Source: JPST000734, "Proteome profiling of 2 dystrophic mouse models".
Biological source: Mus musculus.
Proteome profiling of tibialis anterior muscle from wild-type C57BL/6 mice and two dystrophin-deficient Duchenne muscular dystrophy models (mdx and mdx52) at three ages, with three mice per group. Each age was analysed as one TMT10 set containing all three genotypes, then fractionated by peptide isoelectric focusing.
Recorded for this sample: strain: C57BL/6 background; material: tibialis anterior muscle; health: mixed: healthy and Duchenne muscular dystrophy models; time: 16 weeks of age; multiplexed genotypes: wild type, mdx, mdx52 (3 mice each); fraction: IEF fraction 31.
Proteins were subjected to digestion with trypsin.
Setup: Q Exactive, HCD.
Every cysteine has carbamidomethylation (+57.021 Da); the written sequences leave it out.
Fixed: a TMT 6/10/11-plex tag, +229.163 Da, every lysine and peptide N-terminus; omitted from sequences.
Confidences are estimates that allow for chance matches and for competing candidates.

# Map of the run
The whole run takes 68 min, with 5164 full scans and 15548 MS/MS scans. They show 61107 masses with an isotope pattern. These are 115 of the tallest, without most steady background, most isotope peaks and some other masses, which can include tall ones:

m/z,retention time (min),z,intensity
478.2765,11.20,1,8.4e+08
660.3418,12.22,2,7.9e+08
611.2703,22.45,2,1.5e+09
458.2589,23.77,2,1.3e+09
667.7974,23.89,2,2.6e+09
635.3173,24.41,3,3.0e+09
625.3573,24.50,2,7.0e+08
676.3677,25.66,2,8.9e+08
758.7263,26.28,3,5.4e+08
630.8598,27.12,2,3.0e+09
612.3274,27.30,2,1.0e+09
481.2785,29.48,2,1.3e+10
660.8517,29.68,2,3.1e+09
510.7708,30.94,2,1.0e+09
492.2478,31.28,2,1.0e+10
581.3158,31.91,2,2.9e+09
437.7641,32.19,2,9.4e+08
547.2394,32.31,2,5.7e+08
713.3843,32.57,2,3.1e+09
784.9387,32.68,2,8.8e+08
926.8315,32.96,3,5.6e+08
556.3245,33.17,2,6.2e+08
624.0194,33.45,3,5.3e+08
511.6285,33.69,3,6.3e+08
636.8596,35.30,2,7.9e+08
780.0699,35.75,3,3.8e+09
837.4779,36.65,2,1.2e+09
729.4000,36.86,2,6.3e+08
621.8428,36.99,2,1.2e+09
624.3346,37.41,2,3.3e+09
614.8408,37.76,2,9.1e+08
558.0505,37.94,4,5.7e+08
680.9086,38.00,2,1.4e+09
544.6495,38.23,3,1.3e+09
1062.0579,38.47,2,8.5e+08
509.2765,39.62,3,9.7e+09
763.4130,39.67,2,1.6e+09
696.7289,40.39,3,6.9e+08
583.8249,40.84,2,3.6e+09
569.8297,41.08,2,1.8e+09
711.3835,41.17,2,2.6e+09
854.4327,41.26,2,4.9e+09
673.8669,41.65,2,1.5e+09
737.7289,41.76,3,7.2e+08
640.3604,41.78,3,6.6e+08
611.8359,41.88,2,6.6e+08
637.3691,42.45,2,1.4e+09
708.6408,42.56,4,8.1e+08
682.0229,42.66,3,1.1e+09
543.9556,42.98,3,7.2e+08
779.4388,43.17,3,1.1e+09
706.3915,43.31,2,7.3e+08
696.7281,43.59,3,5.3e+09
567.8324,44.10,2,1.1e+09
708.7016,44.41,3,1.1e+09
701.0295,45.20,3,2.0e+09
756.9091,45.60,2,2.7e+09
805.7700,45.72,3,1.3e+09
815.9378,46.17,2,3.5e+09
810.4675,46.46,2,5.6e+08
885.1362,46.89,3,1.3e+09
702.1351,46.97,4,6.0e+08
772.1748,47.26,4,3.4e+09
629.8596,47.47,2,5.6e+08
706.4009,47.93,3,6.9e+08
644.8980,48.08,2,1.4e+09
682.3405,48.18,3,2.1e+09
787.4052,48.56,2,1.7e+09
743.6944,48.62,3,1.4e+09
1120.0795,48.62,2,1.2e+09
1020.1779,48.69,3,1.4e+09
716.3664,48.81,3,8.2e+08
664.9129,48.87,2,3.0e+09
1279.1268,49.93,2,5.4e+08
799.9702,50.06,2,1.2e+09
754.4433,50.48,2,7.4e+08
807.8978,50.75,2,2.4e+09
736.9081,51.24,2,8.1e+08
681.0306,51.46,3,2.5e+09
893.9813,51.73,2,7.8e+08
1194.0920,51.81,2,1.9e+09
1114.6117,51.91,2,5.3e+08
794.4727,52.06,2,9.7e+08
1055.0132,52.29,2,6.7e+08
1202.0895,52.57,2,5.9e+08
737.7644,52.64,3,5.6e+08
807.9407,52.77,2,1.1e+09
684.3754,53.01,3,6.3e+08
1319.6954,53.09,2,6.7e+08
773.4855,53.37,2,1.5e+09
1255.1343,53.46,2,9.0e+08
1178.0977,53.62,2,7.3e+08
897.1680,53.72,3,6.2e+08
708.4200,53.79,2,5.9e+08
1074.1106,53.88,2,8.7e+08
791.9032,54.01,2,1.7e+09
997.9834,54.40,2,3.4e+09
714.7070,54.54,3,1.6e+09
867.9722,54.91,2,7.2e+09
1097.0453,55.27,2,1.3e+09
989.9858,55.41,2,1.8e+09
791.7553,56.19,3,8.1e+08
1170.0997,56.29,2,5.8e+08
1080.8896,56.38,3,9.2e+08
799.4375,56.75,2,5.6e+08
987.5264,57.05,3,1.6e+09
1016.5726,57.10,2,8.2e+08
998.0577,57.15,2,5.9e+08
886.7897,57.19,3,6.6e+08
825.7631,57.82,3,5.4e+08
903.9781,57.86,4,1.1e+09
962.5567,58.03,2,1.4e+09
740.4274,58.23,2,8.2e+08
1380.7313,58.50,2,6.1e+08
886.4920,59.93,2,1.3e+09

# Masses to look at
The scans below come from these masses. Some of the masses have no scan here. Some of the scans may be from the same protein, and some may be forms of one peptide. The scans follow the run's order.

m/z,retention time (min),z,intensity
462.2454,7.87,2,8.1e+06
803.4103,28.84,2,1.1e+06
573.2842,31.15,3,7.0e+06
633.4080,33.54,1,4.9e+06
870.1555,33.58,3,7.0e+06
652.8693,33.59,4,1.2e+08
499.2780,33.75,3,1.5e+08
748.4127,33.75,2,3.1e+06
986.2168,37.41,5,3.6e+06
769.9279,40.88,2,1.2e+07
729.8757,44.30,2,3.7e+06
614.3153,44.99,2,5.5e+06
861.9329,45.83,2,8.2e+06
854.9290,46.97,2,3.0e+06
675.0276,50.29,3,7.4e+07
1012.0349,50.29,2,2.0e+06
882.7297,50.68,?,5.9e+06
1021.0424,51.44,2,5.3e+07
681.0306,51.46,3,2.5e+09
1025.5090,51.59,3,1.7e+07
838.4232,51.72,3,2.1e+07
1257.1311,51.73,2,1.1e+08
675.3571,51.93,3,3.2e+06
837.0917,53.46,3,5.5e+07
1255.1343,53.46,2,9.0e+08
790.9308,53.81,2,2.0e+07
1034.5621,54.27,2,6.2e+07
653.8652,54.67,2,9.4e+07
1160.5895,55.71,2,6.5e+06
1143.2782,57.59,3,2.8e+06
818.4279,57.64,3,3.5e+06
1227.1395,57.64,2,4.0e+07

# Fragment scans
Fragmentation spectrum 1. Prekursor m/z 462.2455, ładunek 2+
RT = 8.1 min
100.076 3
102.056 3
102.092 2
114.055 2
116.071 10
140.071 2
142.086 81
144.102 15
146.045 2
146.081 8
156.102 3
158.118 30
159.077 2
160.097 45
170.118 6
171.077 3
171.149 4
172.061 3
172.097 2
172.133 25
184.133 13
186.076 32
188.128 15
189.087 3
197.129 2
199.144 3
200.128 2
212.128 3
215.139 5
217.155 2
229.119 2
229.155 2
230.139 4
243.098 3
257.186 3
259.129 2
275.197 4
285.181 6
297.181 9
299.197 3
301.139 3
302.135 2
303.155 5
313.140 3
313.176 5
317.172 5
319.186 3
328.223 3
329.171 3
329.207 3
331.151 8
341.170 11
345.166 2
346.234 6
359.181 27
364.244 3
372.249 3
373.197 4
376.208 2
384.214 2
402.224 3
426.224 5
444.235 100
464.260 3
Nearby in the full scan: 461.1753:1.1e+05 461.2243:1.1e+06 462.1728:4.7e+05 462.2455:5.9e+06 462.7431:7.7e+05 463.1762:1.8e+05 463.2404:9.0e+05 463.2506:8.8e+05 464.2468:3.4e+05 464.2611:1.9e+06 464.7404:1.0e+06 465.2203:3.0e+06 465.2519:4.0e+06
Peptide: unassigned

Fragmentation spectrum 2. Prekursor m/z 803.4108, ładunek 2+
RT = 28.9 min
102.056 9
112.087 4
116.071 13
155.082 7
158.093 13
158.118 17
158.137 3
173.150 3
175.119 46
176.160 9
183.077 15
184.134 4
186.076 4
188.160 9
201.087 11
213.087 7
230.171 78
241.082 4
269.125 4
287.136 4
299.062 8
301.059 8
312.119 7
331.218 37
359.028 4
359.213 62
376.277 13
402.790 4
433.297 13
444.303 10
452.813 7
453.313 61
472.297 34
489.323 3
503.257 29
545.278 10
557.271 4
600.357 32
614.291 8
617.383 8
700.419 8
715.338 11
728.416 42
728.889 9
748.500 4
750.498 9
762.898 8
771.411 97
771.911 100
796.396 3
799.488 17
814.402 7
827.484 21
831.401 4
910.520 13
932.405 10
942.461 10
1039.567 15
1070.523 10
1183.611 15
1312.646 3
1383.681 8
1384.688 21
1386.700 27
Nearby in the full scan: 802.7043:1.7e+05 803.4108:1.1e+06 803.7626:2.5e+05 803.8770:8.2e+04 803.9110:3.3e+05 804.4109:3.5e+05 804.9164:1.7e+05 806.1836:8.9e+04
Peptide: ELQQVM(ox)EAQER
Confidence: almost certain, 99%
Not ruled out: none close
Annotation: 102.056 [Imm-E]; 112.087 [Imm-R-NH3]; 158.093 [y1-NH3]; 175.119 [y1]; 230.171 [tag ion]; 287.136 [y2-NH3]; 331.218 [a1]; 359.213 [b1]; 444.303 [a2]; 472.297 [b2]; 503.257 [y4]; 600.357 [b3]; 614.291 [y5-H2O]; 700.419 [a4]; 715.338 [y6-CH4SO]; 728.416 [b4]; 771.411 [prec-CH4SO²⁺]; 771.911 [prec-CH4SO²⁺ 13C]; 799.488 [a5]; 814.402 [y7-CH4SO]; 827.484 [b5]; 910.520 [b6-CH4SO]; 942.461 [y8-CH4SO]; 1039.567 [b7-CH4SO]; 1070.523 [y9-CH4SO]; 1183.611 [y10-CH4SO]

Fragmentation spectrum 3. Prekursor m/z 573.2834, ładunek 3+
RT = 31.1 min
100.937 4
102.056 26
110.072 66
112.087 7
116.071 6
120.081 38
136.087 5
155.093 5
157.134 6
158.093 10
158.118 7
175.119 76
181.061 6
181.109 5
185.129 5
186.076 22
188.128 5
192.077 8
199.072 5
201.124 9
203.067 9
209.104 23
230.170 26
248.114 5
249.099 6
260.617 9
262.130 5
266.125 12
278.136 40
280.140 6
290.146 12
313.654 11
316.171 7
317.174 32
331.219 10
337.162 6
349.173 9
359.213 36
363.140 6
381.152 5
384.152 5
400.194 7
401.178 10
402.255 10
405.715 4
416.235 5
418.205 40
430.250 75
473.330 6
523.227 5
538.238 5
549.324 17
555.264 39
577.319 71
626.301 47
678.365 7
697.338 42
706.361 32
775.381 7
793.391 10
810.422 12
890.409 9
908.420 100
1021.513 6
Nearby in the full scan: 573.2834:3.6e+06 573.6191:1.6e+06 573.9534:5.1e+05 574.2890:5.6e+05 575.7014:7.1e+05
Peptide: EAFESDLAAHQDR
Confidence: almost certain, 99%
Not ruled out: none close
Annotation: 102.056 [Imm-E]; 110.072 [Imm-H]; 112.087 [Imm-R-NH3]; 120.081 [Imm-F]; 157.134 [int. LA-CO]; 158.093 [y1-NH3]; 175.119 [y1]; 181.109 [int. AH-CO]; 185.129 [int. LA]; 203.067 [int. SD]; 209.104 [int. AH]; 230.170 [tag ion]; 266.125 [int. HQ]; 278.136 [y4²⁺]; 280.140 [int. AAH]; 290.146 [y2]; 313.654 [y5²⁺]; 331.219 [a1]; 337.162 [int. AHQ]; 349.173 [y6²⁺]; 359.213 [b1]; 381.152 [int. HQD]; 400.194 [y3-H2O]; 401.178 [y3-NH3]; 402.255 [a2]; 405.715 [y7²⁺]; 418.205 [y3]; 430.250 [b2]; 538.238 [y4-NH3]; 549.324 [a3]; 555.264 [y4]; 577.319 [b3]; 626.301 [y5]; 678.365 [a4]; 697.338 [y6]; 706.361 [b4]; 775.381 [b5-H2O]; 793.391 [b5]; 810.422 [y7]; 890.409 [b6-H2O]; 908.420 [b6]; 1021.513 [b7]

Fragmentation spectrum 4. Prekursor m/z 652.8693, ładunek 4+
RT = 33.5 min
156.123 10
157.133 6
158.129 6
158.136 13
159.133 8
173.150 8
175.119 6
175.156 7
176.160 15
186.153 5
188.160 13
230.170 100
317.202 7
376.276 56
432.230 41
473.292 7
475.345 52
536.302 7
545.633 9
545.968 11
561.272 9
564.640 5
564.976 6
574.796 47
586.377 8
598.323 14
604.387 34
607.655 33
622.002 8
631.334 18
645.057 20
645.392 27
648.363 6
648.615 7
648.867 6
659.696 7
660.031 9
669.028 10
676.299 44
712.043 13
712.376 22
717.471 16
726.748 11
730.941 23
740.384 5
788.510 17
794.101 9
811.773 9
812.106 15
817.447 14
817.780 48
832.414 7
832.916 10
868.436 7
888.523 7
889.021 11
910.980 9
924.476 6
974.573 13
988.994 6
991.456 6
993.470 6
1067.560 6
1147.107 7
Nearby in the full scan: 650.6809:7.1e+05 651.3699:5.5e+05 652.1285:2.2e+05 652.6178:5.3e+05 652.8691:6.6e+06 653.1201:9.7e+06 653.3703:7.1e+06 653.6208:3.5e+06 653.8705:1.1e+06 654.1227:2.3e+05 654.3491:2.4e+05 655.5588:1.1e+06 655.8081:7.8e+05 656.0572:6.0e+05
Peptide: SDEDKDKEGEALEVK
Confidence: almost certain, 99%
Not ruled out: none close
Annotation: 230.170 [tag ion]; 317.202 [b1]; 376.276 [y1]; 432.230 [b2]; 473.292 [int. DK]; 475.345 [y2]; 545.633 [b8³⁺]; 545.968 [b8³⁺ 13C]; 561.272 [b3]; 564.640 [b9³⁺]; 564.976 [b9³⁺ 13C]; 574.796 [b6²⁺]; 586.377 [y3-H2O]; 604.387 [y3]; 607.655 [b10³⁺]; 631.334 [b11³⁺]; 645.057 [y11³⁺]; 645.392 [y11³⁺ 13C]; 648.363 [prec-H2O⁴⁺]; 648.615 [prec-NH3⁴⁺]; 648.867 [prec-NH3⁴⁺ 13C]; 669.028 [b12³⁺]; 676.299 [b4]; 712.043 [b13³⁺]; 712.376 [b13³⁺ 13C]; 717.471 [y4]; 730.941 [y9²⁺]; 788.510 [y5]; 910.980 [b10²⁺]; 974.573 [y7]; 1067.560 [b13²⁺]

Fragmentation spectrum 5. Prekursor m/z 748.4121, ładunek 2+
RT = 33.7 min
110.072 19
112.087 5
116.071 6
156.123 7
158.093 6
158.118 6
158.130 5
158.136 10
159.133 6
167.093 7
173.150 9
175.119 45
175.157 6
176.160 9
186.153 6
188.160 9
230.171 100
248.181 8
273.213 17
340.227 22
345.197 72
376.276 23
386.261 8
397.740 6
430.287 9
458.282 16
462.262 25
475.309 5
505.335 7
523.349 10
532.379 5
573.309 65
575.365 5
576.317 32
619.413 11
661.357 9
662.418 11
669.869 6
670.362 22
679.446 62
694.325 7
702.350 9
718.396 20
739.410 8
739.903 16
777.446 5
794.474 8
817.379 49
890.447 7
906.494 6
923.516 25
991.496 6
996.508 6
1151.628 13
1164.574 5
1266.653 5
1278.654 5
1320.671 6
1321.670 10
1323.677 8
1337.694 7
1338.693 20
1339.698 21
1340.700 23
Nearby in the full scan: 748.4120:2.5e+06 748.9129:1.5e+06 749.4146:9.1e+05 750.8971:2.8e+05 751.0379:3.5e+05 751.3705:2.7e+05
Peptide: DIDEDFKR
Confidence: almost certain, 99%
Not ruled out: none close
Annotation: 112.087 [Imm-R-NH3]; 158.093 [y1-NH3]; 175.119 [y1]; 230.171 [tag ion]; 345.197 [b1]; 397.740 [y4²⁺]; 430.287 [a2]; 458.282 [b2]; 462.262 [y5²⁺]; 505.335 [int. FK]; 532.379 [y2]; 573.309 [b3]; 576.317 [y7²⁺]; 661.357 [b7²⁺]; 662.418 [y3-NH3]; 679.446 [y3]; 702.350 [b4]; 739.410 [prec-H2O²⁺]; 739.903 [prec-NH3²⁺]; 777.446 [y4-NH3]; 794.474 [y4]; 817.379 [b5]; 906.494 [y5-NH3]; 923.516 [y5]; 1151.628 [y7]

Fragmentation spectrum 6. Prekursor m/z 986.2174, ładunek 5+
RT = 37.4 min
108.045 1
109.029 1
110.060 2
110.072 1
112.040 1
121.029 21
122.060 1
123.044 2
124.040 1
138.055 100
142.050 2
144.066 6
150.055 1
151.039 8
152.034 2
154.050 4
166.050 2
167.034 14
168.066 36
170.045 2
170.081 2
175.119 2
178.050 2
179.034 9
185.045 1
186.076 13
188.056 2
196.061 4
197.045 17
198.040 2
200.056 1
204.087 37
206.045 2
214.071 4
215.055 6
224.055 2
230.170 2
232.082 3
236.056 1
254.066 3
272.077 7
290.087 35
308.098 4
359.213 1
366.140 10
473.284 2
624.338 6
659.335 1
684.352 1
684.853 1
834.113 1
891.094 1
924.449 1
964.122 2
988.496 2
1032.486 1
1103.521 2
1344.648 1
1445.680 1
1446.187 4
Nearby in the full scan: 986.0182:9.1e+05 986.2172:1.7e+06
Peptide: unassigned

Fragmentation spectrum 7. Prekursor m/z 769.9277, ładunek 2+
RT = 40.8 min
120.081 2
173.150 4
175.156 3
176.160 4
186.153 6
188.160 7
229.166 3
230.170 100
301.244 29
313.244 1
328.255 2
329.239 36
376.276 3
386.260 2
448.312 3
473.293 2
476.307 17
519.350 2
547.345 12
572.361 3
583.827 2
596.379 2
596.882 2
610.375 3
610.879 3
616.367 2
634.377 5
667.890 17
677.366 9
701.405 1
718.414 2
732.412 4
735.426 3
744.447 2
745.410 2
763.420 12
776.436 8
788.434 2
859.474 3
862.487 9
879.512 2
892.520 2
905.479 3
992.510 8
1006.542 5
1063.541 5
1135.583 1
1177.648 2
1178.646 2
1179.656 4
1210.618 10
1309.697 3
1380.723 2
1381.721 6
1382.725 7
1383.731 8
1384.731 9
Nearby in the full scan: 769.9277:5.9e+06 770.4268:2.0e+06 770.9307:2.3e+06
Peptide: VFASEVKDEG
Confidence: almost certain, 99%
Not ruled out: none close
Annotation: 120.081 [Imm-F]; 230.170 [tag ion]; 301.244 [a1]; 329.239 [b1]; 448.312 [a2]; 473.293 [int. KD]; 476.307 [b2]; 519.350 [a3]; 547.345 [b3]; 572.361 [int. VKD]; 610.375 [b7²⁺]; 610.879 [b7²⁺ 13C]; 616.367 [b4-H2O]; 634.377 [b4]; 667.890 [b8²⁺]; 677.366 [y4]; 701.405 [int. EVKD]; 732.412 [b9²⁺]; 735.426 [a5]; 745.410 [b5-H2O]; 763.420 [b5]; 776.436 [y5]; 862.487 [b6]; 905.479 [y6]; 992.510 [y7]; 1063.541 [y8]; 1210.618 [y9]

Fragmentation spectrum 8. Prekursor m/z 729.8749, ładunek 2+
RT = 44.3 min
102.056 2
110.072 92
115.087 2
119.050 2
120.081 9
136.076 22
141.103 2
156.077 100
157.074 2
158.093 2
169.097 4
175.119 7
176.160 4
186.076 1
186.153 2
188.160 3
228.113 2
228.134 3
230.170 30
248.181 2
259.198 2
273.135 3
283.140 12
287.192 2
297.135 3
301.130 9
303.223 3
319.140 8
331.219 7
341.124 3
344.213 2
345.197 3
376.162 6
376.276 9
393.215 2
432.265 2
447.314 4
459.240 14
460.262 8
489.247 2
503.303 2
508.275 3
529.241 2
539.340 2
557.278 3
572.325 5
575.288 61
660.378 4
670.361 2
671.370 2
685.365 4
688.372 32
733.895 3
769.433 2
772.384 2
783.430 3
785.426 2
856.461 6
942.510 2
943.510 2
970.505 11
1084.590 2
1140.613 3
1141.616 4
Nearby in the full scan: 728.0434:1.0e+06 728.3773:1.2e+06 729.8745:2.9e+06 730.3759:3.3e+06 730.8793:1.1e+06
Peptide: TEDLPANLGYH
Confidence: almost certain, 99%
Not ruled out: none close
Annotation: 102.056 [Imm-E]; 110.072 [Imm-H]; 136.076 [Imm-Y]; 141.103 [int. PA-CO]; 156.077 [y1]; 169.097 [int. PA]; 228.134 [int. NL]; 230.170 [tag ion]; 283.140 [int. PAN]; 301.130 [y2-H2O]; 303.223 [a1]; 319.140 [y2]; 331.219 [b1]; 376.162 [y3]; 432.265 [a2]; 460.262 [b2]; 489.247 [y4]; 557.278 [b3-H2O]; 575.288 [b3]; 660.378 [a4]; 670.361 [b4-H2O]; 688.372 [b4]; 785.426 [b5]; 856.461 [b6]; 942.510 [a7]; 943.510 [a7 13C]; 970.505 [b7]; 1140.613 [b9]

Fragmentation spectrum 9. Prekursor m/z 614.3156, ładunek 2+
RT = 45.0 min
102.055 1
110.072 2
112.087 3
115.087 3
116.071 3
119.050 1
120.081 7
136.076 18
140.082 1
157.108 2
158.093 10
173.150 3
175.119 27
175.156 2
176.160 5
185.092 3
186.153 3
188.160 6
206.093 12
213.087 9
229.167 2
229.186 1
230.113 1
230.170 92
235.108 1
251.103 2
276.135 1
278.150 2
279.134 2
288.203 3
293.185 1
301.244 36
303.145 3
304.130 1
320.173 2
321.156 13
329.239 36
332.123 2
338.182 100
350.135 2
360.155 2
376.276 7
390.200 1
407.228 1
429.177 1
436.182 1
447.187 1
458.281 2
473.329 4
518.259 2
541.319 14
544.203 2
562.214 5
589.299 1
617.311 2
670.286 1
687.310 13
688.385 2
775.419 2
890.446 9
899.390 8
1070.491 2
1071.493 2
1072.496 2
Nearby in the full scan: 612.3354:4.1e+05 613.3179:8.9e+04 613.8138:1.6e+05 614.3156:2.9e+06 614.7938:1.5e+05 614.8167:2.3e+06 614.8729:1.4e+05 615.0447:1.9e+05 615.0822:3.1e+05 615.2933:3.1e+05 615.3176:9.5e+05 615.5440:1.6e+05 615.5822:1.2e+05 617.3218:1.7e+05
Peptide: VPDFSDYR
Confidence: almost certain, 99%
Not ruled out: none close
Annotation: 112.087 [Imm-R-NH3]; 120.081 [Imm-F]; 136.076 [Imm-Y]; 157.108 [y1-H2O]; 158.093 [y1-NH3]; 175.119 [y1]; 185.092 [int. PD-CO]; 213.087 [int. PD]; 230.170 [tag ion]; 235.108 [int. FS]; 301.244 [a1]; 320.173 [y2-H2O]; 321.156 [y2-NH3]; 329.239 [b1]; 332.123 [int. DFS-H2O]; 338.182 [y2]; 350.135 [int. DFS]; 360.155 [int. PDF]; 436.182 [y3-NH3]; 447.187 [int. PDFS]; 541.319 [b3]; 562.214 [int. PDFSD]; 670.286 [y5-NH3]; 687.310 [y5]; 688.385 [b4]; 775.419 [b5]; 890.446 [b6]; 899.390 [y7]

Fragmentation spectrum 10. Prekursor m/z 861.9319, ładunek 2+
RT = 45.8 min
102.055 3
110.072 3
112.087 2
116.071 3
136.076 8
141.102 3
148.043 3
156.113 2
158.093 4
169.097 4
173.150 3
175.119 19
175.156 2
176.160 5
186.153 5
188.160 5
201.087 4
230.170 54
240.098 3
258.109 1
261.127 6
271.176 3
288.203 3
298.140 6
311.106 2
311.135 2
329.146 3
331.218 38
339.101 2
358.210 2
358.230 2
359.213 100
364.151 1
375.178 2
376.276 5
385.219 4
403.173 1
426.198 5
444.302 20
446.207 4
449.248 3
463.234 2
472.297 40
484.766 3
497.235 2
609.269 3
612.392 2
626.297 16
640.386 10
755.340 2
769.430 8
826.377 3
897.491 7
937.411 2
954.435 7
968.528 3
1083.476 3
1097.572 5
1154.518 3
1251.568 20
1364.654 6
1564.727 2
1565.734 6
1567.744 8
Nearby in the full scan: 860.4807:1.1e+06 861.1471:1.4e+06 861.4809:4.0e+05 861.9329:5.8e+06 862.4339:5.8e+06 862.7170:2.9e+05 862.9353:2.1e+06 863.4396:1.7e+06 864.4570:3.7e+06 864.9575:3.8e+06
Peptide: EIPAEVYE(me)DMQR
Confidence: more likely than not, 65%
Not ruled out: EIPAEVYED(me)MQR, less likely, 15%
Annotation (best match): 102.055 [Imm-E]; 112.087 [Imm-R-NH3]; 136.076 [Imm-Y]; 141.102 [int. PA-CO]; 158.093 [y1-NH3]; 169.097 [int. PA]; 175.119 [y1]; 201.087 [int. AE]; 230.170 [tag ion]; 298.140 [int. PAE]; 331.218 [a1]; 359.213 [b1]; 444.302 [a2]; 472.297 [b2]; 612.392 [a4]; 640.386 [b4]; 769.430 [b5]; 937.411 [y7-NH3]; 954.435 [y7]; 1083.476 [y8]; 1154.518 [y9]; 1251.568 [y10]; 1364.654 [y11]

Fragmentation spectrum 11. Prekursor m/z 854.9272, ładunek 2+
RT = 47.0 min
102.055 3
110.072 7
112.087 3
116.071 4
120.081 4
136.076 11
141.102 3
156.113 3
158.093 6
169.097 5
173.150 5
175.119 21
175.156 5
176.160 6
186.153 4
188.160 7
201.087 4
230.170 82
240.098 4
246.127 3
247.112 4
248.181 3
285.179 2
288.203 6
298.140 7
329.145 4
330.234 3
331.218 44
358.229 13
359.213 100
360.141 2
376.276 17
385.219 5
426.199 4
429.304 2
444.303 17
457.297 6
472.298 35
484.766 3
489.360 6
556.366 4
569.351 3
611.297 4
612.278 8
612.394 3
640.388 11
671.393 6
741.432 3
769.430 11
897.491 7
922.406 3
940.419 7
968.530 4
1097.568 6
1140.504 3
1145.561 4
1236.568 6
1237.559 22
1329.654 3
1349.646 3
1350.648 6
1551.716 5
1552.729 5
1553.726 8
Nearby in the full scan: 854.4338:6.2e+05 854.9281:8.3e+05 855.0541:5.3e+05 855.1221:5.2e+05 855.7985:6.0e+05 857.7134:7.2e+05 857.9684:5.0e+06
Peptide: ELPAEQAEYCIR as its M+1 isotope
Confidence: highly likely, 90%
Not ruled out: none close
Annotation: 102.055 [Imm-E]; 112.087 [Imm-R-NH3]; 136.076 [Imm-Y]; 141.102 [int. PA-CO]; 158.093 [y1-NH3]; 169.097 [int. PA]; 175.119 [y1]; 201.087 [int. AE]; 230.170 [tag ion]; 288.203 [y2]; 298.140 [int. PAE]; 329.145 [int. AEQ]; 331.218 [a1]; 359.213 [b1]; 426.199 [int. PAEQ]; 444.303 [a2]; 472.298 [b2]; 569.351 [b3]; 611.297 [y4]; 612.394 [a4]; 640.388 [b4]; 741.432 [a5]; 769.430 [b5]; 897.491 [b6]; 922.406 [y7-NH3]; 968.530 [b7]; 1097.568 [b8]; 1236.568 [y10]; 1349.646 [y11]; 1350.648 [y11 13C]

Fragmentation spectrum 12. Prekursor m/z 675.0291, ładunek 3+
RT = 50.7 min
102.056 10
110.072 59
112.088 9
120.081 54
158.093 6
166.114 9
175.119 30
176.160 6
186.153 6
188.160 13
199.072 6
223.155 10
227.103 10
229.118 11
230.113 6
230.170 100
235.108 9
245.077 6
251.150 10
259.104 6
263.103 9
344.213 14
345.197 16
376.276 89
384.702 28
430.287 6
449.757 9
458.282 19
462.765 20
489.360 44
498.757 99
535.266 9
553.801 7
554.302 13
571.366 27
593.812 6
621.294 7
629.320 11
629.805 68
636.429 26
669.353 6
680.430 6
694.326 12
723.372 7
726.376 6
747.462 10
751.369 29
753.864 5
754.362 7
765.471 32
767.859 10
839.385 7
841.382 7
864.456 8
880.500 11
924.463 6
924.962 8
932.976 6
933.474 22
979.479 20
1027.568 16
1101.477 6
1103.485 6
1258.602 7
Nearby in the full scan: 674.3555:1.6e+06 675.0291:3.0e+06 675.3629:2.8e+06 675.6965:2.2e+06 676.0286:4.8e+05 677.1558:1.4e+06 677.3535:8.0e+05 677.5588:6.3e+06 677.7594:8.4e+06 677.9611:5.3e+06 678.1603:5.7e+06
Peptide: NND(-h2o)GRIDFDEFLK
Confidence: highly likely, 85%
Not ruled out: none close
Annotation: 102.056 [Imm-E]; 112.088 [Imm-R-NH3]; 120.081 [Imm-F]; 229.118 [int. ID]; 230.170 [tag ion]; 235.108 [int. DF-CO]; 245.077 [int. DE]; 263.103 [int. DF]; 344.213 [b1]; 376.276 [y1]; 384.702 [b5²⁺]; 489.360 [y2]; 498.757 [b7²⁺]; 621.294 [b9-NH3²⁺]; 629.805 [b9²⁺]; 636.429 [y3]; 669.353 [prec-NH3³⁺]; 694.326 [b10²⁺]; 747.462 [y4-H2O]; 751.369 [b5-NH3]; 765.471 [y4]; 767.859 [b11²⁺]; 864.456 [b6-NH3]; 880.500 [y5]; 979.479 [b7-NH3]; 1027.568 [y6]; 1258.602 [b9]

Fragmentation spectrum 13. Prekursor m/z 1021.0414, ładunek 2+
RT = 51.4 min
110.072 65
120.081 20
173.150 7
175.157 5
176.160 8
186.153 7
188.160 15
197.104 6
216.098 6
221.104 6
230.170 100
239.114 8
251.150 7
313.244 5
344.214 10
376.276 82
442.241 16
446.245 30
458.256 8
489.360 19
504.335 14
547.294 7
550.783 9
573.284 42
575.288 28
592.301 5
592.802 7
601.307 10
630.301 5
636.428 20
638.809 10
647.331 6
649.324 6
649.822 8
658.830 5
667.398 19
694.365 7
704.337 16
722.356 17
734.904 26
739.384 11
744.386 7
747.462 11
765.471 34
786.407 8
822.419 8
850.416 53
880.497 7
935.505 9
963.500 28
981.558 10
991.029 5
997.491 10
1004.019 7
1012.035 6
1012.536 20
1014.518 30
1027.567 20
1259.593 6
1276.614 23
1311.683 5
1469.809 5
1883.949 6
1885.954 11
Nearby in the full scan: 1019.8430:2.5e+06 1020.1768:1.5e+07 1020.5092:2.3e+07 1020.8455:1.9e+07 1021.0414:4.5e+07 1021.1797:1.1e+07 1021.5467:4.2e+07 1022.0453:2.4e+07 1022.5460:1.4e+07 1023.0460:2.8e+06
Against scan 12, this peptide measures about 18.00 Da heavier. Shared peaks include scan 12's b1, y1, y2, y3, y4, y5 and y6. Shifted by that mass, divided by the ion's charge: scan 12's b9 to 1276.614, b9²⁺ to 638.809.
Peptide: NNDGRIDFDEFLK
Confidence: almost certain, 99%
Not ruled out: none close
Annotation: 120.081 [Imm-F]; 230.170 [tag ion]; 344.214 [b1]; 376.276 [y1]; 442.241 [int. DGRI]; 458.256 [b2]; 489.360 [y2]; 573.284 [b3]; 630.301 [b4]; 636.428 [y3]; 638.809 [b9²⁺]; 734.904 [y10²⁺]; 747.462 [y4-H2O]; 765.471 [y4]; 786.407 [b5]; 880.497 [y5]; 997.491 [b7-NH3]; 1012.035 [prec-H2O²⁺]; 1012.536 [prec-NH3²⁺]; 1014.518 [b7]; 1027.567 [y6]; 1259.593 [b9-NH3]; 1276.614 [b9]

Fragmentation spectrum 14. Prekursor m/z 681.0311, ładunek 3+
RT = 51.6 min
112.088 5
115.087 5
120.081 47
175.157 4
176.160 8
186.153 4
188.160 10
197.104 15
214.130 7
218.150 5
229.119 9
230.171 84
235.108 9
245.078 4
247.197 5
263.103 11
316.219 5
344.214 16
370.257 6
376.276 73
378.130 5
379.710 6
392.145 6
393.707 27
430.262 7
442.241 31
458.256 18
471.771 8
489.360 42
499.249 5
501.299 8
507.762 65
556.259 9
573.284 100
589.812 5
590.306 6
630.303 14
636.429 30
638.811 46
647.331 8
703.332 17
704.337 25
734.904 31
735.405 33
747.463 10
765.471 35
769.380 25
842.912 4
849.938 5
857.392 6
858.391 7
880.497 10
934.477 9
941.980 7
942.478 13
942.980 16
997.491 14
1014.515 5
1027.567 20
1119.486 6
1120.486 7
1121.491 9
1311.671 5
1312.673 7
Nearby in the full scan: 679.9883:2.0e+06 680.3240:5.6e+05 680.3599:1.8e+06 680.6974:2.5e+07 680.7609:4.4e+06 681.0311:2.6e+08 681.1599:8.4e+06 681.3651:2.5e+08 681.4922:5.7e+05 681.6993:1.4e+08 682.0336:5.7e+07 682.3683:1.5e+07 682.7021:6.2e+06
Same neutral mass as scan 13, at another charge and at about the same time. The peaks in common include scan 13's b9²⁺, y1, y2, y3, y4, y5, y6 and y10²⁺.
Peptide: NNDGRIDFDEFLK
Confidence: almost certain, 99%
Not ruled out: none close
Annotation: 112.088 [Imm-R-NH3]; 120.081 [Imm-F]; 214.130 [int. GR]; 229.119 [int. ID]; 230.171 [tag ion]; 235.108 [int. DF-CO]; 245.078 [int. DE]; 263.103 [int. DF]; 316.219 [a1]; 344.214 [b1]; 376.276 [y1]; 378.130 [int. DFD]; 392.145 [int. FDE]; 393.707 [b5²⁺]; 430.262 [a2]; 442.241 [int. DGRI]; 458.256 [b2]; 489.360 [y2]; 499.249 [b7-NH3²⁺]; 507.762 [b7²⁺]; 556.259 [b3-NH3]; 573.284 [b3]; 630.303 [b4]; 636.429 [y3]; 638.811 [b9²⁺]; 703.332 [b10²⁺]; 734.904 [y10²⁺]; 735.405 [y10²⁺ 13C]; 747.463 [y4-H2O]; 765.471 [y4]; 769.380 [b5-NH3]; 880.497 [y5]; 997.491 [b7-NH3]; 1014.515 [b7]; 1027.567 [y6]

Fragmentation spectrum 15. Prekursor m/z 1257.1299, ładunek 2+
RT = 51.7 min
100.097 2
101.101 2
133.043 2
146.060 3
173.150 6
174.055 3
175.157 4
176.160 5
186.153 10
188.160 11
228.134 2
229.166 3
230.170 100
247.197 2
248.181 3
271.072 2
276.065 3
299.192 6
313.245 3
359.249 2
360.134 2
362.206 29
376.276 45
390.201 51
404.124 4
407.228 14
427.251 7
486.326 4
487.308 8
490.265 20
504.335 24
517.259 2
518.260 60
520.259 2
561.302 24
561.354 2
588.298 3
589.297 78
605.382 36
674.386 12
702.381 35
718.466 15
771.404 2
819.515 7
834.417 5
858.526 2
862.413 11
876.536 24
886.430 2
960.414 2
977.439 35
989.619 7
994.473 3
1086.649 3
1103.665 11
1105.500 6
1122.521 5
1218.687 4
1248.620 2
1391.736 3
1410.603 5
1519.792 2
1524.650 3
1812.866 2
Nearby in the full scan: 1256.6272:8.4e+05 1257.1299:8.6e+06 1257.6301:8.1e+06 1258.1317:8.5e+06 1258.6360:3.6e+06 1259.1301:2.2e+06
Peptide: CQAICDQW(kyn)DNLGTLTQK
Confidence: highly likely, 90%
Not ruled out: none close
Annotation: 133.043 [Imm-C(cam)]; 228.134 [int. NL]; 230.170 [tag ion]; 276.065 [int. CD]; 359.249 [y1-NH3]; 362.206 [a1]; 376.276 [y1]; 390.201 [b1]; 404.124 [int. CDQ]; 486.326 [y2-H2O]; 487.308 [y2-NH3]; 490.265 [a2]; 504.335 [y2]; 518.260 [b2]; 561.302 [a3]; 589.297 [b3]; 605.382 [y3]; 674.386 [a4]; 702.381 [b4]; 718.466 [y4]; 819.515 [y5]; 834.417 [a5]; 858.526 [y6-H2O]; 862.413 [b5]; 876.536 [y6]; 960.414 [b6-NH3]; 977.439 [b6]; 989.619 [y7]; 1103.665 [y8]; 1105.500 [b7]; 1218.687 [y9]; 1248.620 [prec-NH3²⁺]; 1391.736 [y10-NH3]; 1410.603 [b9]; 1519.792 [y11-NH3]; 1524.650 [b10]

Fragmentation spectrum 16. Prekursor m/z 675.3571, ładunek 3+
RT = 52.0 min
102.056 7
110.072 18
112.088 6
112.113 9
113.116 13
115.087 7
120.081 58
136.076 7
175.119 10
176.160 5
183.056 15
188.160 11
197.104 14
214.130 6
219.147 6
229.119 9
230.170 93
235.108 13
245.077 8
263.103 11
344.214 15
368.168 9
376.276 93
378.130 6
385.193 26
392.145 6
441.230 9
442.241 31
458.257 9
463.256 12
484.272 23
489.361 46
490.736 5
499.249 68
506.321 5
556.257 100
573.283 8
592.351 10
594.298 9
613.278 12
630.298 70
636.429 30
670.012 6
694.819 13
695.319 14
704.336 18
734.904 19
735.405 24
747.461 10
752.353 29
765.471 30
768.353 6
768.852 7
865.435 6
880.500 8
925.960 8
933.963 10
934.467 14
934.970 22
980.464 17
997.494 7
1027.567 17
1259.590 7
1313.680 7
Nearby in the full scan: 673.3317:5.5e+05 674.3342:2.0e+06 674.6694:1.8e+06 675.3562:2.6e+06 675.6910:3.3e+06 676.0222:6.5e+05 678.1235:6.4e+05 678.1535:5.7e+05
Against scan 13, the neutral mass is about 17.02 Da lighter. Shared peaks include that scan's b1, y1, y2, y3, y4, y5, y6 and y10²⁺. Moved by the same mass: scan 13's b2 to 441.230, b3 to 556.257, b4 to 613.278, b7 to 997.494, b9 to 1259.590.
Peptide: NN(-nh3)DGRIDFDEFLK
Confidence: more likely than not, 65%
Not ruled out: none close
Annotation: 102.056 [Imm-E]; 112.088 [Imm-R-NH3]; 120.081 [Imm-F]; 214.130 [int. GR]; 229.119 [int. ID]; 230.170 [tag ion]; 235.108 [int. DF-CO]; 245.077 [int. DE]; 263.103 [int. DF]; 344.214 [b1]; 376.276 [y1]; 378.130 [int. DFD]; 385.193 [b5²⁺]; 392.145 [int. FDE]; 441.230 [b2]; 442.241 [int. DGRI]; 489.361 [y2]; 490.736 [b7-NH3²⁺]; 499.249 [b7²⁺]; 556.257 [b3]; 613.278 [b4]; 630.298 [b9²⁺]; 636.429 [y3]; 694.819 [b10²⁺]; 695.319 [b10²⁺ 13C]; 734.904 [y10²⁺]; 735.405 [y10²⁺ 13C]; 747.461 [y4-H2O]; 752.353 [b5-NH3]; 765.471 [y4]; 768.353 [b11²⁺]; 768.852 [b11²⁺ 13C]; 865.435 [b6-NH3]; 880.500 [y5]; 980.464 [b7-NH3]; 997.494 [b7]; 1027.567 [y6]; 1259.590 [b9]

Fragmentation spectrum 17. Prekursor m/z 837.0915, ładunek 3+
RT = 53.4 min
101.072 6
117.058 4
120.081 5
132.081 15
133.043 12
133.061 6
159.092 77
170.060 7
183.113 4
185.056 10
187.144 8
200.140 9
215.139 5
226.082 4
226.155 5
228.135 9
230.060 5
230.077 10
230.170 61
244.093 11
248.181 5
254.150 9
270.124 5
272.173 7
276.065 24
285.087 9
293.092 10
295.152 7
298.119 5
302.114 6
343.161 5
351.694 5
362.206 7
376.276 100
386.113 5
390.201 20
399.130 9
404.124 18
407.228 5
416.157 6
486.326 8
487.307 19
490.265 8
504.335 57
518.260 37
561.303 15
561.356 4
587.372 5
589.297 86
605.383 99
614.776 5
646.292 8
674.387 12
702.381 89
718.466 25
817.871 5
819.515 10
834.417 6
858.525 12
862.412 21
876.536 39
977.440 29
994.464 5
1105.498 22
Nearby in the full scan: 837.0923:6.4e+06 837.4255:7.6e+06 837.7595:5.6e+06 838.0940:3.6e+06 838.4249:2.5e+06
Against scan 15, the neutral mass is about 3.99 Da lighter. The peaks in common include scan 15's b6, b7, y1, y2, y3, y4, y5 and y6.
Peptide: CQAICDQWDNLGTLTQK
Confidence: almost certain, 99%
Not ruled out: none close
Annotation: 101.072 [Imm-Q]; 133.043 [Imm-C(cam)]; 159.092 [Imm-W]; 187.144 [int. TL-CO]; 200.140 [int. NL-CO]; 215.139 [int. TL]; 228.135 [int. NL]; 230.077 [int. DN]; 230.170 [tag ion]; 244.093 [int. DQ]; 276.065 [int. CD]; 302.114 [int. WD]; 343.161 [int. DNL]; 362.206 [a1]; 376.276 [y1]; 390.201 [b1]; 404.124 [int. CDQ]; 416.157 [int. WDN]; 486.326 [y2-H2O]; 487.307 [y2-NH3]; 490.265 [a2]; 504.335 [y2]; 518.260 [b2]; 561.303 [a3]; 587.372 [y3-H2O]; 589.297 [b3]; 605.383 [y3]; 674.387 [a4]; 702.381 [b4]; 718.466 [y4]; 819.515 [y5]; 834.417 [a5]; 858.525 [y6-H2O]; 862.412 [b5]; 876.536 [y6]; 977.440 [b6]; 1105.498 [b7]

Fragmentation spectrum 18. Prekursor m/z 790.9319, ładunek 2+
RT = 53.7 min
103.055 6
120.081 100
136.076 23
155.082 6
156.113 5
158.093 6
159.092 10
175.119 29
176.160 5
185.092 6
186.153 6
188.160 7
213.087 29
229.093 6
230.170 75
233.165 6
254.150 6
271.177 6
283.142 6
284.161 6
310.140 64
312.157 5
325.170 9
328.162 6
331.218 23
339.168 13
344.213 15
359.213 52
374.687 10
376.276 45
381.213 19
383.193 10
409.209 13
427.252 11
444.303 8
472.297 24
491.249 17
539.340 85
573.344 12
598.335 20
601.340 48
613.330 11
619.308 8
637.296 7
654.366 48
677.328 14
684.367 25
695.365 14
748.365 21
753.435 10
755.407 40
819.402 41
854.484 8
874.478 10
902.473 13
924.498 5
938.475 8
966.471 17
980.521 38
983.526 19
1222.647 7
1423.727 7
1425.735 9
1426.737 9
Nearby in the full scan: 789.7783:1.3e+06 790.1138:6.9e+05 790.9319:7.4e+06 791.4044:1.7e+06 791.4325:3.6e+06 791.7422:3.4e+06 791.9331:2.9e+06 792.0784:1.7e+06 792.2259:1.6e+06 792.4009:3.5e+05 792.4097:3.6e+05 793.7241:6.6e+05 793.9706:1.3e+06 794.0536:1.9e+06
Peptide: ELEPGVEYFIR
Confidence: almost certain, 99%
Not ruled out: none close
Annotation: 120.081 [Imm-F]; 136.076 [Imm-Y]; 158.093 [y1-NH3]; 175.119 [y1]; 230.170 [tag ion]; 254.150 [int. PGV]; 271.177 [y2-NH3]; 331.218 [a1]; 359.213 [b1]; 383.193 [int. EPGV]; 444.303 [a2]; 472.297 [b2]; 573.344 [a3]; 598.335 [y4]; 601.340 [b3]; 854.484 [b6]; 980.521 [y8]; 983.526 [b7]; 1222.647 [y10]

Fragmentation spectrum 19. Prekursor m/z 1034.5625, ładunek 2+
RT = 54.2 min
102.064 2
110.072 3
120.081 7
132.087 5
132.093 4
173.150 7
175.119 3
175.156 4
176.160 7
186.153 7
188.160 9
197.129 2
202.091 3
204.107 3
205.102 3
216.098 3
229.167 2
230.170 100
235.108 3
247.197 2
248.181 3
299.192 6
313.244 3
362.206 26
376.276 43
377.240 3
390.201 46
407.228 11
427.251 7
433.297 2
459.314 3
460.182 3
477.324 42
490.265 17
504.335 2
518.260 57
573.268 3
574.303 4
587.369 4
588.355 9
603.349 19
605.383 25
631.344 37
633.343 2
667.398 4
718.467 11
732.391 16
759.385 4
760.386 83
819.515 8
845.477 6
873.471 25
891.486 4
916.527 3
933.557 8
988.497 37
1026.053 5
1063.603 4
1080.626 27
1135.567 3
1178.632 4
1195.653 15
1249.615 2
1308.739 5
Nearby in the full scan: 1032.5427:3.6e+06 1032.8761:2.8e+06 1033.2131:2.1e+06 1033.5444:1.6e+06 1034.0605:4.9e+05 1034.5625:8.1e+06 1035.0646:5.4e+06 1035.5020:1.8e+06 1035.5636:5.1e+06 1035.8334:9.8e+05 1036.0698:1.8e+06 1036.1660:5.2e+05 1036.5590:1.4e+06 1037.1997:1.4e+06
Peptide: CQLEIN(deam)FNTLQTK
Confidence: almost certain, 99%
Not ruled out: none close
Annotation: 120.081 [Imm-F]; 216.098 [int. NT]; 230.170 [tag ion]; 362.206 [a1]; 376.276 [y1]; 390.201 [b1]; 459.314 [y2-H2O]; 477.324 [y2]; 490.265 [a2]; 518.260 [b2]; 587.369 [y3-H2O]; 588.355 [y3-NH3]; 603.349 [a3]; 605.383 [y3]; 631.344 [b3]; 718.467 [y4]; 732.391 [a4]; 760.386 [b4]; 819.515 [y5]; 845.477 [a5]; 873.471 [b5]; 916.527 [y6-NH3]; 933.557 [y6]; 988.497 [b6]; 1026.053 [prec-NH3²⁺]; 1063.603 [y7-NH3]; 1080.626 [y7]; 1135.567 [b7]; 1178.632 [y8-NH3]; 1195.653 [y8]; 1249.615 [b8]; 1308.739 [y9]

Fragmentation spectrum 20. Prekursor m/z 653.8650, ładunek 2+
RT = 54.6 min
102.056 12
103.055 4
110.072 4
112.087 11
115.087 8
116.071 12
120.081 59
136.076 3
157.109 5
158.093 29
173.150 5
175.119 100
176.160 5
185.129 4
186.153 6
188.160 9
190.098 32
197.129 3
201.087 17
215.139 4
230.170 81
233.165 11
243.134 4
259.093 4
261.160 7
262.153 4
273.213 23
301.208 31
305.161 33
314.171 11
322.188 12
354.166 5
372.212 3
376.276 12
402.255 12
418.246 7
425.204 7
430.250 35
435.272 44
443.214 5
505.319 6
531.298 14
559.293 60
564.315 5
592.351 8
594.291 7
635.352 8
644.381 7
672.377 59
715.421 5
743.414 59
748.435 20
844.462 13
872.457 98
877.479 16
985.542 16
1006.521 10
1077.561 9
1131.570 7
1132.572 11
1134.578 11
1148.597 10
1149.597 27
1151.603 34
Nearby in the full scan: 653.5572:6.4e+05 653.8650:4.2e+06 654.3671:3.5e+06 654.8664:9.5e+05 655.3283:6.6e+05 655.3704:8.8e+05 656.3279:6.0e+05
Peptide: AEELAEIFR
Confidence: almost certain, 99%
Not ruled out: none close
Annotation: 102.056 [Imm-E]; 112.087 [Imm-R-NH3]; 120.081 [Imm-F]; 157.109 [y1-H2O]; 158.093 [y1-NH3]; 175.119 [y1]; 185.129 [int. LA]; 201.087 [int. AE]; 215.139 [int. EL-CO]; 230.170 [tag ion]; 233.165 [int. IF-CO]; 243.134 [int. EL]; 259.093 [int. EE]; 261.160 [int. IF]; 273.213 [a1]; 301.208 [b1]; 305.161 [y2-NH3]; 314.171 [int. ELA]; 322.188 [y2]; 402.255 [a2]; 418.246 [y3-NH3]; 430.250 [b2]; 435.272 [y3]; 443.214 [int. EELA]; 531.298 [a3]; 559.293 [b3]; 564.315 [y4]; 635.352 [y5]; 644.381 [a4]; 672.377 [b4]; 715.421 [a5]; 743.414 [b5]; 748.435 [y6]; 844.462 [a6]; 872.457 [b6]; 877.479 [y7]; 985.542 [b7]; 1006.521 [y8]

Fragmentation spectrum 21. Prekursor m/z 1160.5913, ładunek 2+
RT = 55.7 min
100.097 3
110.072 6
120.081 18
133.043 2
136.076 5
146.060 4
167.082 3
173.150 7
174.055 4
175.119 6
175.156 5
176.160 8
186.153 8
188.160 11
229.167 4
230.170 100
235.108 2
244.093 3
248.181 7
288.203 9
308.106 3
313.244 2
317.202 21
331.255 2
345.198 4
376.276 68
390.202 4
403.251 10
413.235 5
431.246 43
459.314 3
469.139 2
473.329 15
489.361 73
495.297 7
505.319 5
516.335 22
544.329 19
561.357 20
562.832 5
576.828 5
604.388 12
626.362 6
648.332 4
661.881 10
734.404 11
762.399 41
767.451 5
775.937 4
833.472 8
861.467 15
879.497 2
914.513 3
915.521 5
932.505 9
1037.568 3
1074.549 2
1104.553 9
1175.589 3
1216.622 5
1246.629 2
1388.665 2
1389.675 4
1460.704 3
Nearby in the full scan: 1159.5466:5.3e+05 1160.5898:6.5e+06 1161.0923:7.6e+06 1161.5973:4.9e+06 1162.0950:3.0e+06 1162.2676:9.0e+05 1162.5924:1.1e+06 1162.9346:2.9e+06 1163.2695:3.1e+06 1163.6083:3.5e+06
Peptide: SNIW(diox)VAGDAACFYDIK
Confidence: highly likely, 90%
Not ruled out: none close
Annotation: 120.081 [Imm-F]; 133.043 [Imm-C(cam)]; 136.076 [Imm-Y]; 230.170 [tag ion]; 244.093 [int. AGD]; 308.106 [int. CF]; 317.202 [b1]; 376.276 [y1]; 403.251 [a2]; 413.235 [b2-H2O]; 431.246 [b2]; 489.361 [y2]; 516.335 [a3]; 544.329 [b3]; 604.388 [y3]; 734.404 [a4]; 762.399 [b4]; 767.451 [y4]; 833.472 [a5]; 861.467 [b5]; 914.513 [y5]; 932.505 [b6]; 1074.549 [y6]; 1104.553 [b8]; 1175.589 [b9]; 1216.622 [y8]; 1246.629 [b10]; 1388.665 [y10]

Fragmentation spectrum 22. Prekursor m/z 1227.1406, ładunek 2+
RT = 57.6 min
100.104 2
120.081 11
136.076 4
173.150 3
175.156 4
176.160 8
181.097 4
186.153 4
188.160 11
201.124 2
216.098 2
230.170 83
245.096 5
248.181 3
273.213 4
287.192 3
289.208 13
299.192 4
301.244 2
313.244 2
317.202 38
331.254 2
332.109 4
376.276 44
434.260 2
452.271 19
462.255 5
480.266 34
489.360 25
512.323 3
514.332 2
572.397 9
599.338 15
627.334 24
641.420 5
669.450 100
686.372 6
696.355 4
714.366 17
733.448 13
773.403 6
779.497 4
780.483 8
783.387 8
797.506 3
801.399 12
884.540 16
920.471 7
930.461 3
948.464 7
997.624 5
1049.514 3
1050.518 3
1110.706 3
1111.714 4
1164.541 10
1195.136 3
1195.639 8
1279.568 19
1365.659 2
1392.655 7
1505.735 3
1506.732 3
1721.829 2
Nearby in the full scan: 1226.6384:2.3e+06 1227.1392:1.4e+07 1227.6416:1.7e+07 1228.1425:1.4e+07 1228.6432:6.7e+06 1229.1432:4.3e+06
Peptide: SYFSSFTDDIISQPM(ox)LK
Confidence: almost certain, 99%
Not ruled out: none close
Annotation: 120.081 [Imm-F]; 136.076 [Imm-Y]; 201.124 [int. IS]; 216.098 [int. SQ]; 230.170 [tag ion]; 245.096 [int. PM(ox)]; 289.208 [a1]; 317.202 [b1]; 332.109 [int. TDD]; 376.276 [y1]; 452.271 [a2]; 462.255 [b2-H2O]; 480.266 [b2]; 489.360 [y2]; 572.397 [y3-CH4SO]; 599.338 [a3]; 627.334 [b3]; 669.450 [y4-CH4SO]; 686.372 [a4]; 696.355 [b4-H2O]; 714.366 [b4]; 733.448 [y4]; 773.403 [a5]; 783.387 [b5-H2O]; 797.506 [y5-CH4SO]; 801.399 [b5]; 884.540 [y6-CH4SO]; 920.471 [a6]; 930.461 [b6-H2O]; 948.464 [b6]; 997.624 [y7-CH4SO]; 1049.514 [b7]; 1050.518 [b7 13C]; 1110.706 [y8-CH4SO]; 1111.714 [y8-CH4SO 13C]; 1164.541 [b8]; 1195.136 [prec-CH4SO²⁺]; 1195.639 [prec-CH4SO²⁺ 13C]; 1279.568 [b9]; 1392.655 [b10]; 1505.735 [b11]; 1506.732 [b11 13C]

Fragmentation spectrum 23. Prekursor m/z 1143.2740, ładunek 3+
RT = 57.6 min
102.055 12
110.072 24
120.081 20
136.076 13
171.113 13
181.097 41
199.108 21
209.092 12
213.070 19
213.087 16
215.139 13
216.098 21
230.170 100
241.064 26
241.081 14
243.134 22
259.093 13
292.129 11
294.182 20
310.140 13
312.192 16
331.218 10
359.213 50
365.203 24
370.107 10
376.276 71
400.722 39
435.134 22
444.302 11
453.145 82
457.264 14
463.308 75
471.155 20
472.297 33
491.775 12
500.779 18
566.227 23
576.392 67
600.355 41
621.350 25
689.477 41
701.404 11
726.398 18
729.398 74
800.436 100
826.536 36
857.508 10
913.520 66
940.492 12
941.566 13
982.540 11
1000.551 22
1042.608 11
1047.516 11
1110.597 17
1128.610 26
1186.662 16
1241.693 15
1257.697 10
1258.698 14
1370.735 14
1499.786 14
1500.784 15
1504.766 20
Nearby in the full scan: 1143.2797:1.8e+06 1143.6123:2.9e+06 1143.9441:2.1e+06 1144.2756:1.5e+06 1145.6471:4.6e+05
Peptide: EIQEALSQLEEPTLISCAGSTDHLLSK
Confidence: almost certain, 99%
Not ruled out: none close
Annotation: 102.055 [Imm-E]; 110.072 [Imm-H]; 171.113 [int. PT-CO]; 181.097 [int. PT-H2O]; 199.108 [int. PT]; 215.139 [int. TL]; 216.098 [int. SQ]; 230.170 [tag ion]; 241.081 [int. EE-H2O]; 243.134 [int. LE]; 259.093 [int. EE]; 294.182 [int. PTL-H2O]; 312.192 [int. PTL]; 331.218 [a1]; 359.213 [b1]; 376.276 [y1]; 444.302 [a2]; 463.308 [y2]; 472.297 [b2]; 576.392 [y3]; 600.355 [b3]; 689.477 [y4]; 701.404 [a4]; 729.398 [b4]; 800.436 [b5]; 826.536 [y5]; 913.520 [b6]; 941.566 [y6]; 982.540 [b7-H2O]; 1000.551 [b7]; 1042.608 [y7]; 1110.597 [b8-H2O]; 1128.610 [b8]; 1186.662 [y9]; 1241.693 [b9]; 1257.697 [y10]; 1258.698 [y10 13C]; 1370.735 [b10]; 1499.786 [b11]; 1500.784 [b11 13C]; 1504.766 [y12]

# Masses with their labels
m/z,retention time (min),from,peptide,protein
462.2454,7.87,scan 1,unassigned,-
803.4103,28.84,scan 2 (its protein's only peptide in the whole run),ELQQVM(ox)EAQER,Gbp7 (rests on one peptide)
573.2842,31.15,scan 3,EAFESDLAAHQDR,Actn3 (or a close relative)
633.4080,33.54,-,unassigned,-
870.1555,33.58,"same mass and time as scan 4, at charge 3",SDEDKDKEGEALEVK,Tomm70
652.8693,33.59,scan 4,SDEDKDKEGEALEVK,Tomm70
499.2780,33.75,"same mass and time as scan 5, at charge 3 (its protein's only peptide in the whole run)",DIDEDFKR,Atl2 (rests on one peptide)
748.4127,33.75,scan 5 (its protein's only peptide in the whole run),DIDEDFKR,Atl2 (rests on one peptide)
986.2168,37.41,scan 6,unassigned,-
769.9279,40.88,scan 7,VFASEVKDEG,Ampd1
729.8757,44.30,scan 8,TEDLPANLGYH,Ampd1
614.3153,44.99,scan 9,VPDFSDYR,Uqcrfs1
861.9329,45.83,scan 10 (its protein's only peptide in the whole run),EIPAEVYE(me)DMQR (uncertain),"Ccdc83, if the peptide is right (rests on one peptide)"
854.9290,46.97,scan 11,ELPAEQAEYCIR as its M+1 isotope,Actn3
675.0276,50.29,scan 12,NND(-h2o)GRIDFDEFLK,Tnnc2
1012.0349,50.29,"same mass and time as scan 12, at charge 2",NND(-h2o)GRIDFDEFLK,Tnnc2
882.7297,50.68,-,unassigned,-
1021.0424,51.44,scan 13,NNDGRIDFDEFLK,Tnnc2
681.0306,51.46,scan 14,NNDGRIDFDEFLK,Tnnc2
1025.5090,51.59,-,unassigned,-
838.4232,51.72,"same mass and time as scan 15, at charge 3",CQAICDQW(kyn)DNLGTLTQK,Actn3
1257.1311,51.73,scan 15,CQAICDQW(kyn)DNLGTLTQK,Actn3
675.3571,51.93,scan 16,NN(-nh3)DGRIDFDEFLK (uncertain),"Tnnc2, if the peptide is right"
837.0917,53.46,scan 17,CQAICDQWDNLGTLTQK,Actn3
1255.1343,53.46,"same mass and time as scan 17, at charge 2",CQAICDQWDNLGTLTQK,Actn3
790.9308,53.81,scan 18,ELEPGVEYFIR,Tnc
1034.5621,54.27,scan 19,CQLEIN(deam)FNTLQTK,Actn3 (or a close relative)
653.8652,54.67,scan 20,AEELAEIFR,Tnnc2
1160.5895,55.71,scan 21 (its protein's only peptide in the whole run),SNIW(diox)VAGDAACFYDIK,Aifm1 (rests on one peptide)
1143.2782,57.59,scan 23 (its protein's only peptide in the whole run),EIQEALSQLEEPTLISCAGSTDHLLSK,Hip1 (rests on one peptide)
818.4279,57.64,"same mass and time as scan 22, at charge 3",SYFSSFTDDIISQPM(ox)LK,Tomm70
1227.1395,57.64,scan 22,SYFSSFTDDIISQPM(ox)LK,Tomm70

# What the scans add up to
- Scans 3, 11, 15, 17 and 19: 4 peptides of Alpha-actinin-3 (Actn3, O88990). These scans cover residues 345-357, 451-463, 489-505 and 859-870 of its 900 residues. 2 of the peptides could also come from a close relative.
- Scans 4 and 22: 2 peptides of Mitochondrial import receptor subunit TOM70 (Tomm70, Q9CZW5). These scans cover residues 262-278 and 282-296 of its 611 residues.
- Scans 7 and 8: 2 peptides of AMP deaminase 1 (Ampd1, Q3V1D3). These scans cover residues 24-33 and 195-205 of its 745 residues.
- Scans 12, 13, 14 and 20: 2 peptides of Troponin C, skeletal muscle (Tnnc2, P20801). These scans cover residues 113-121 and 142-154 of its 160 residues. Scan 16 may belong here too.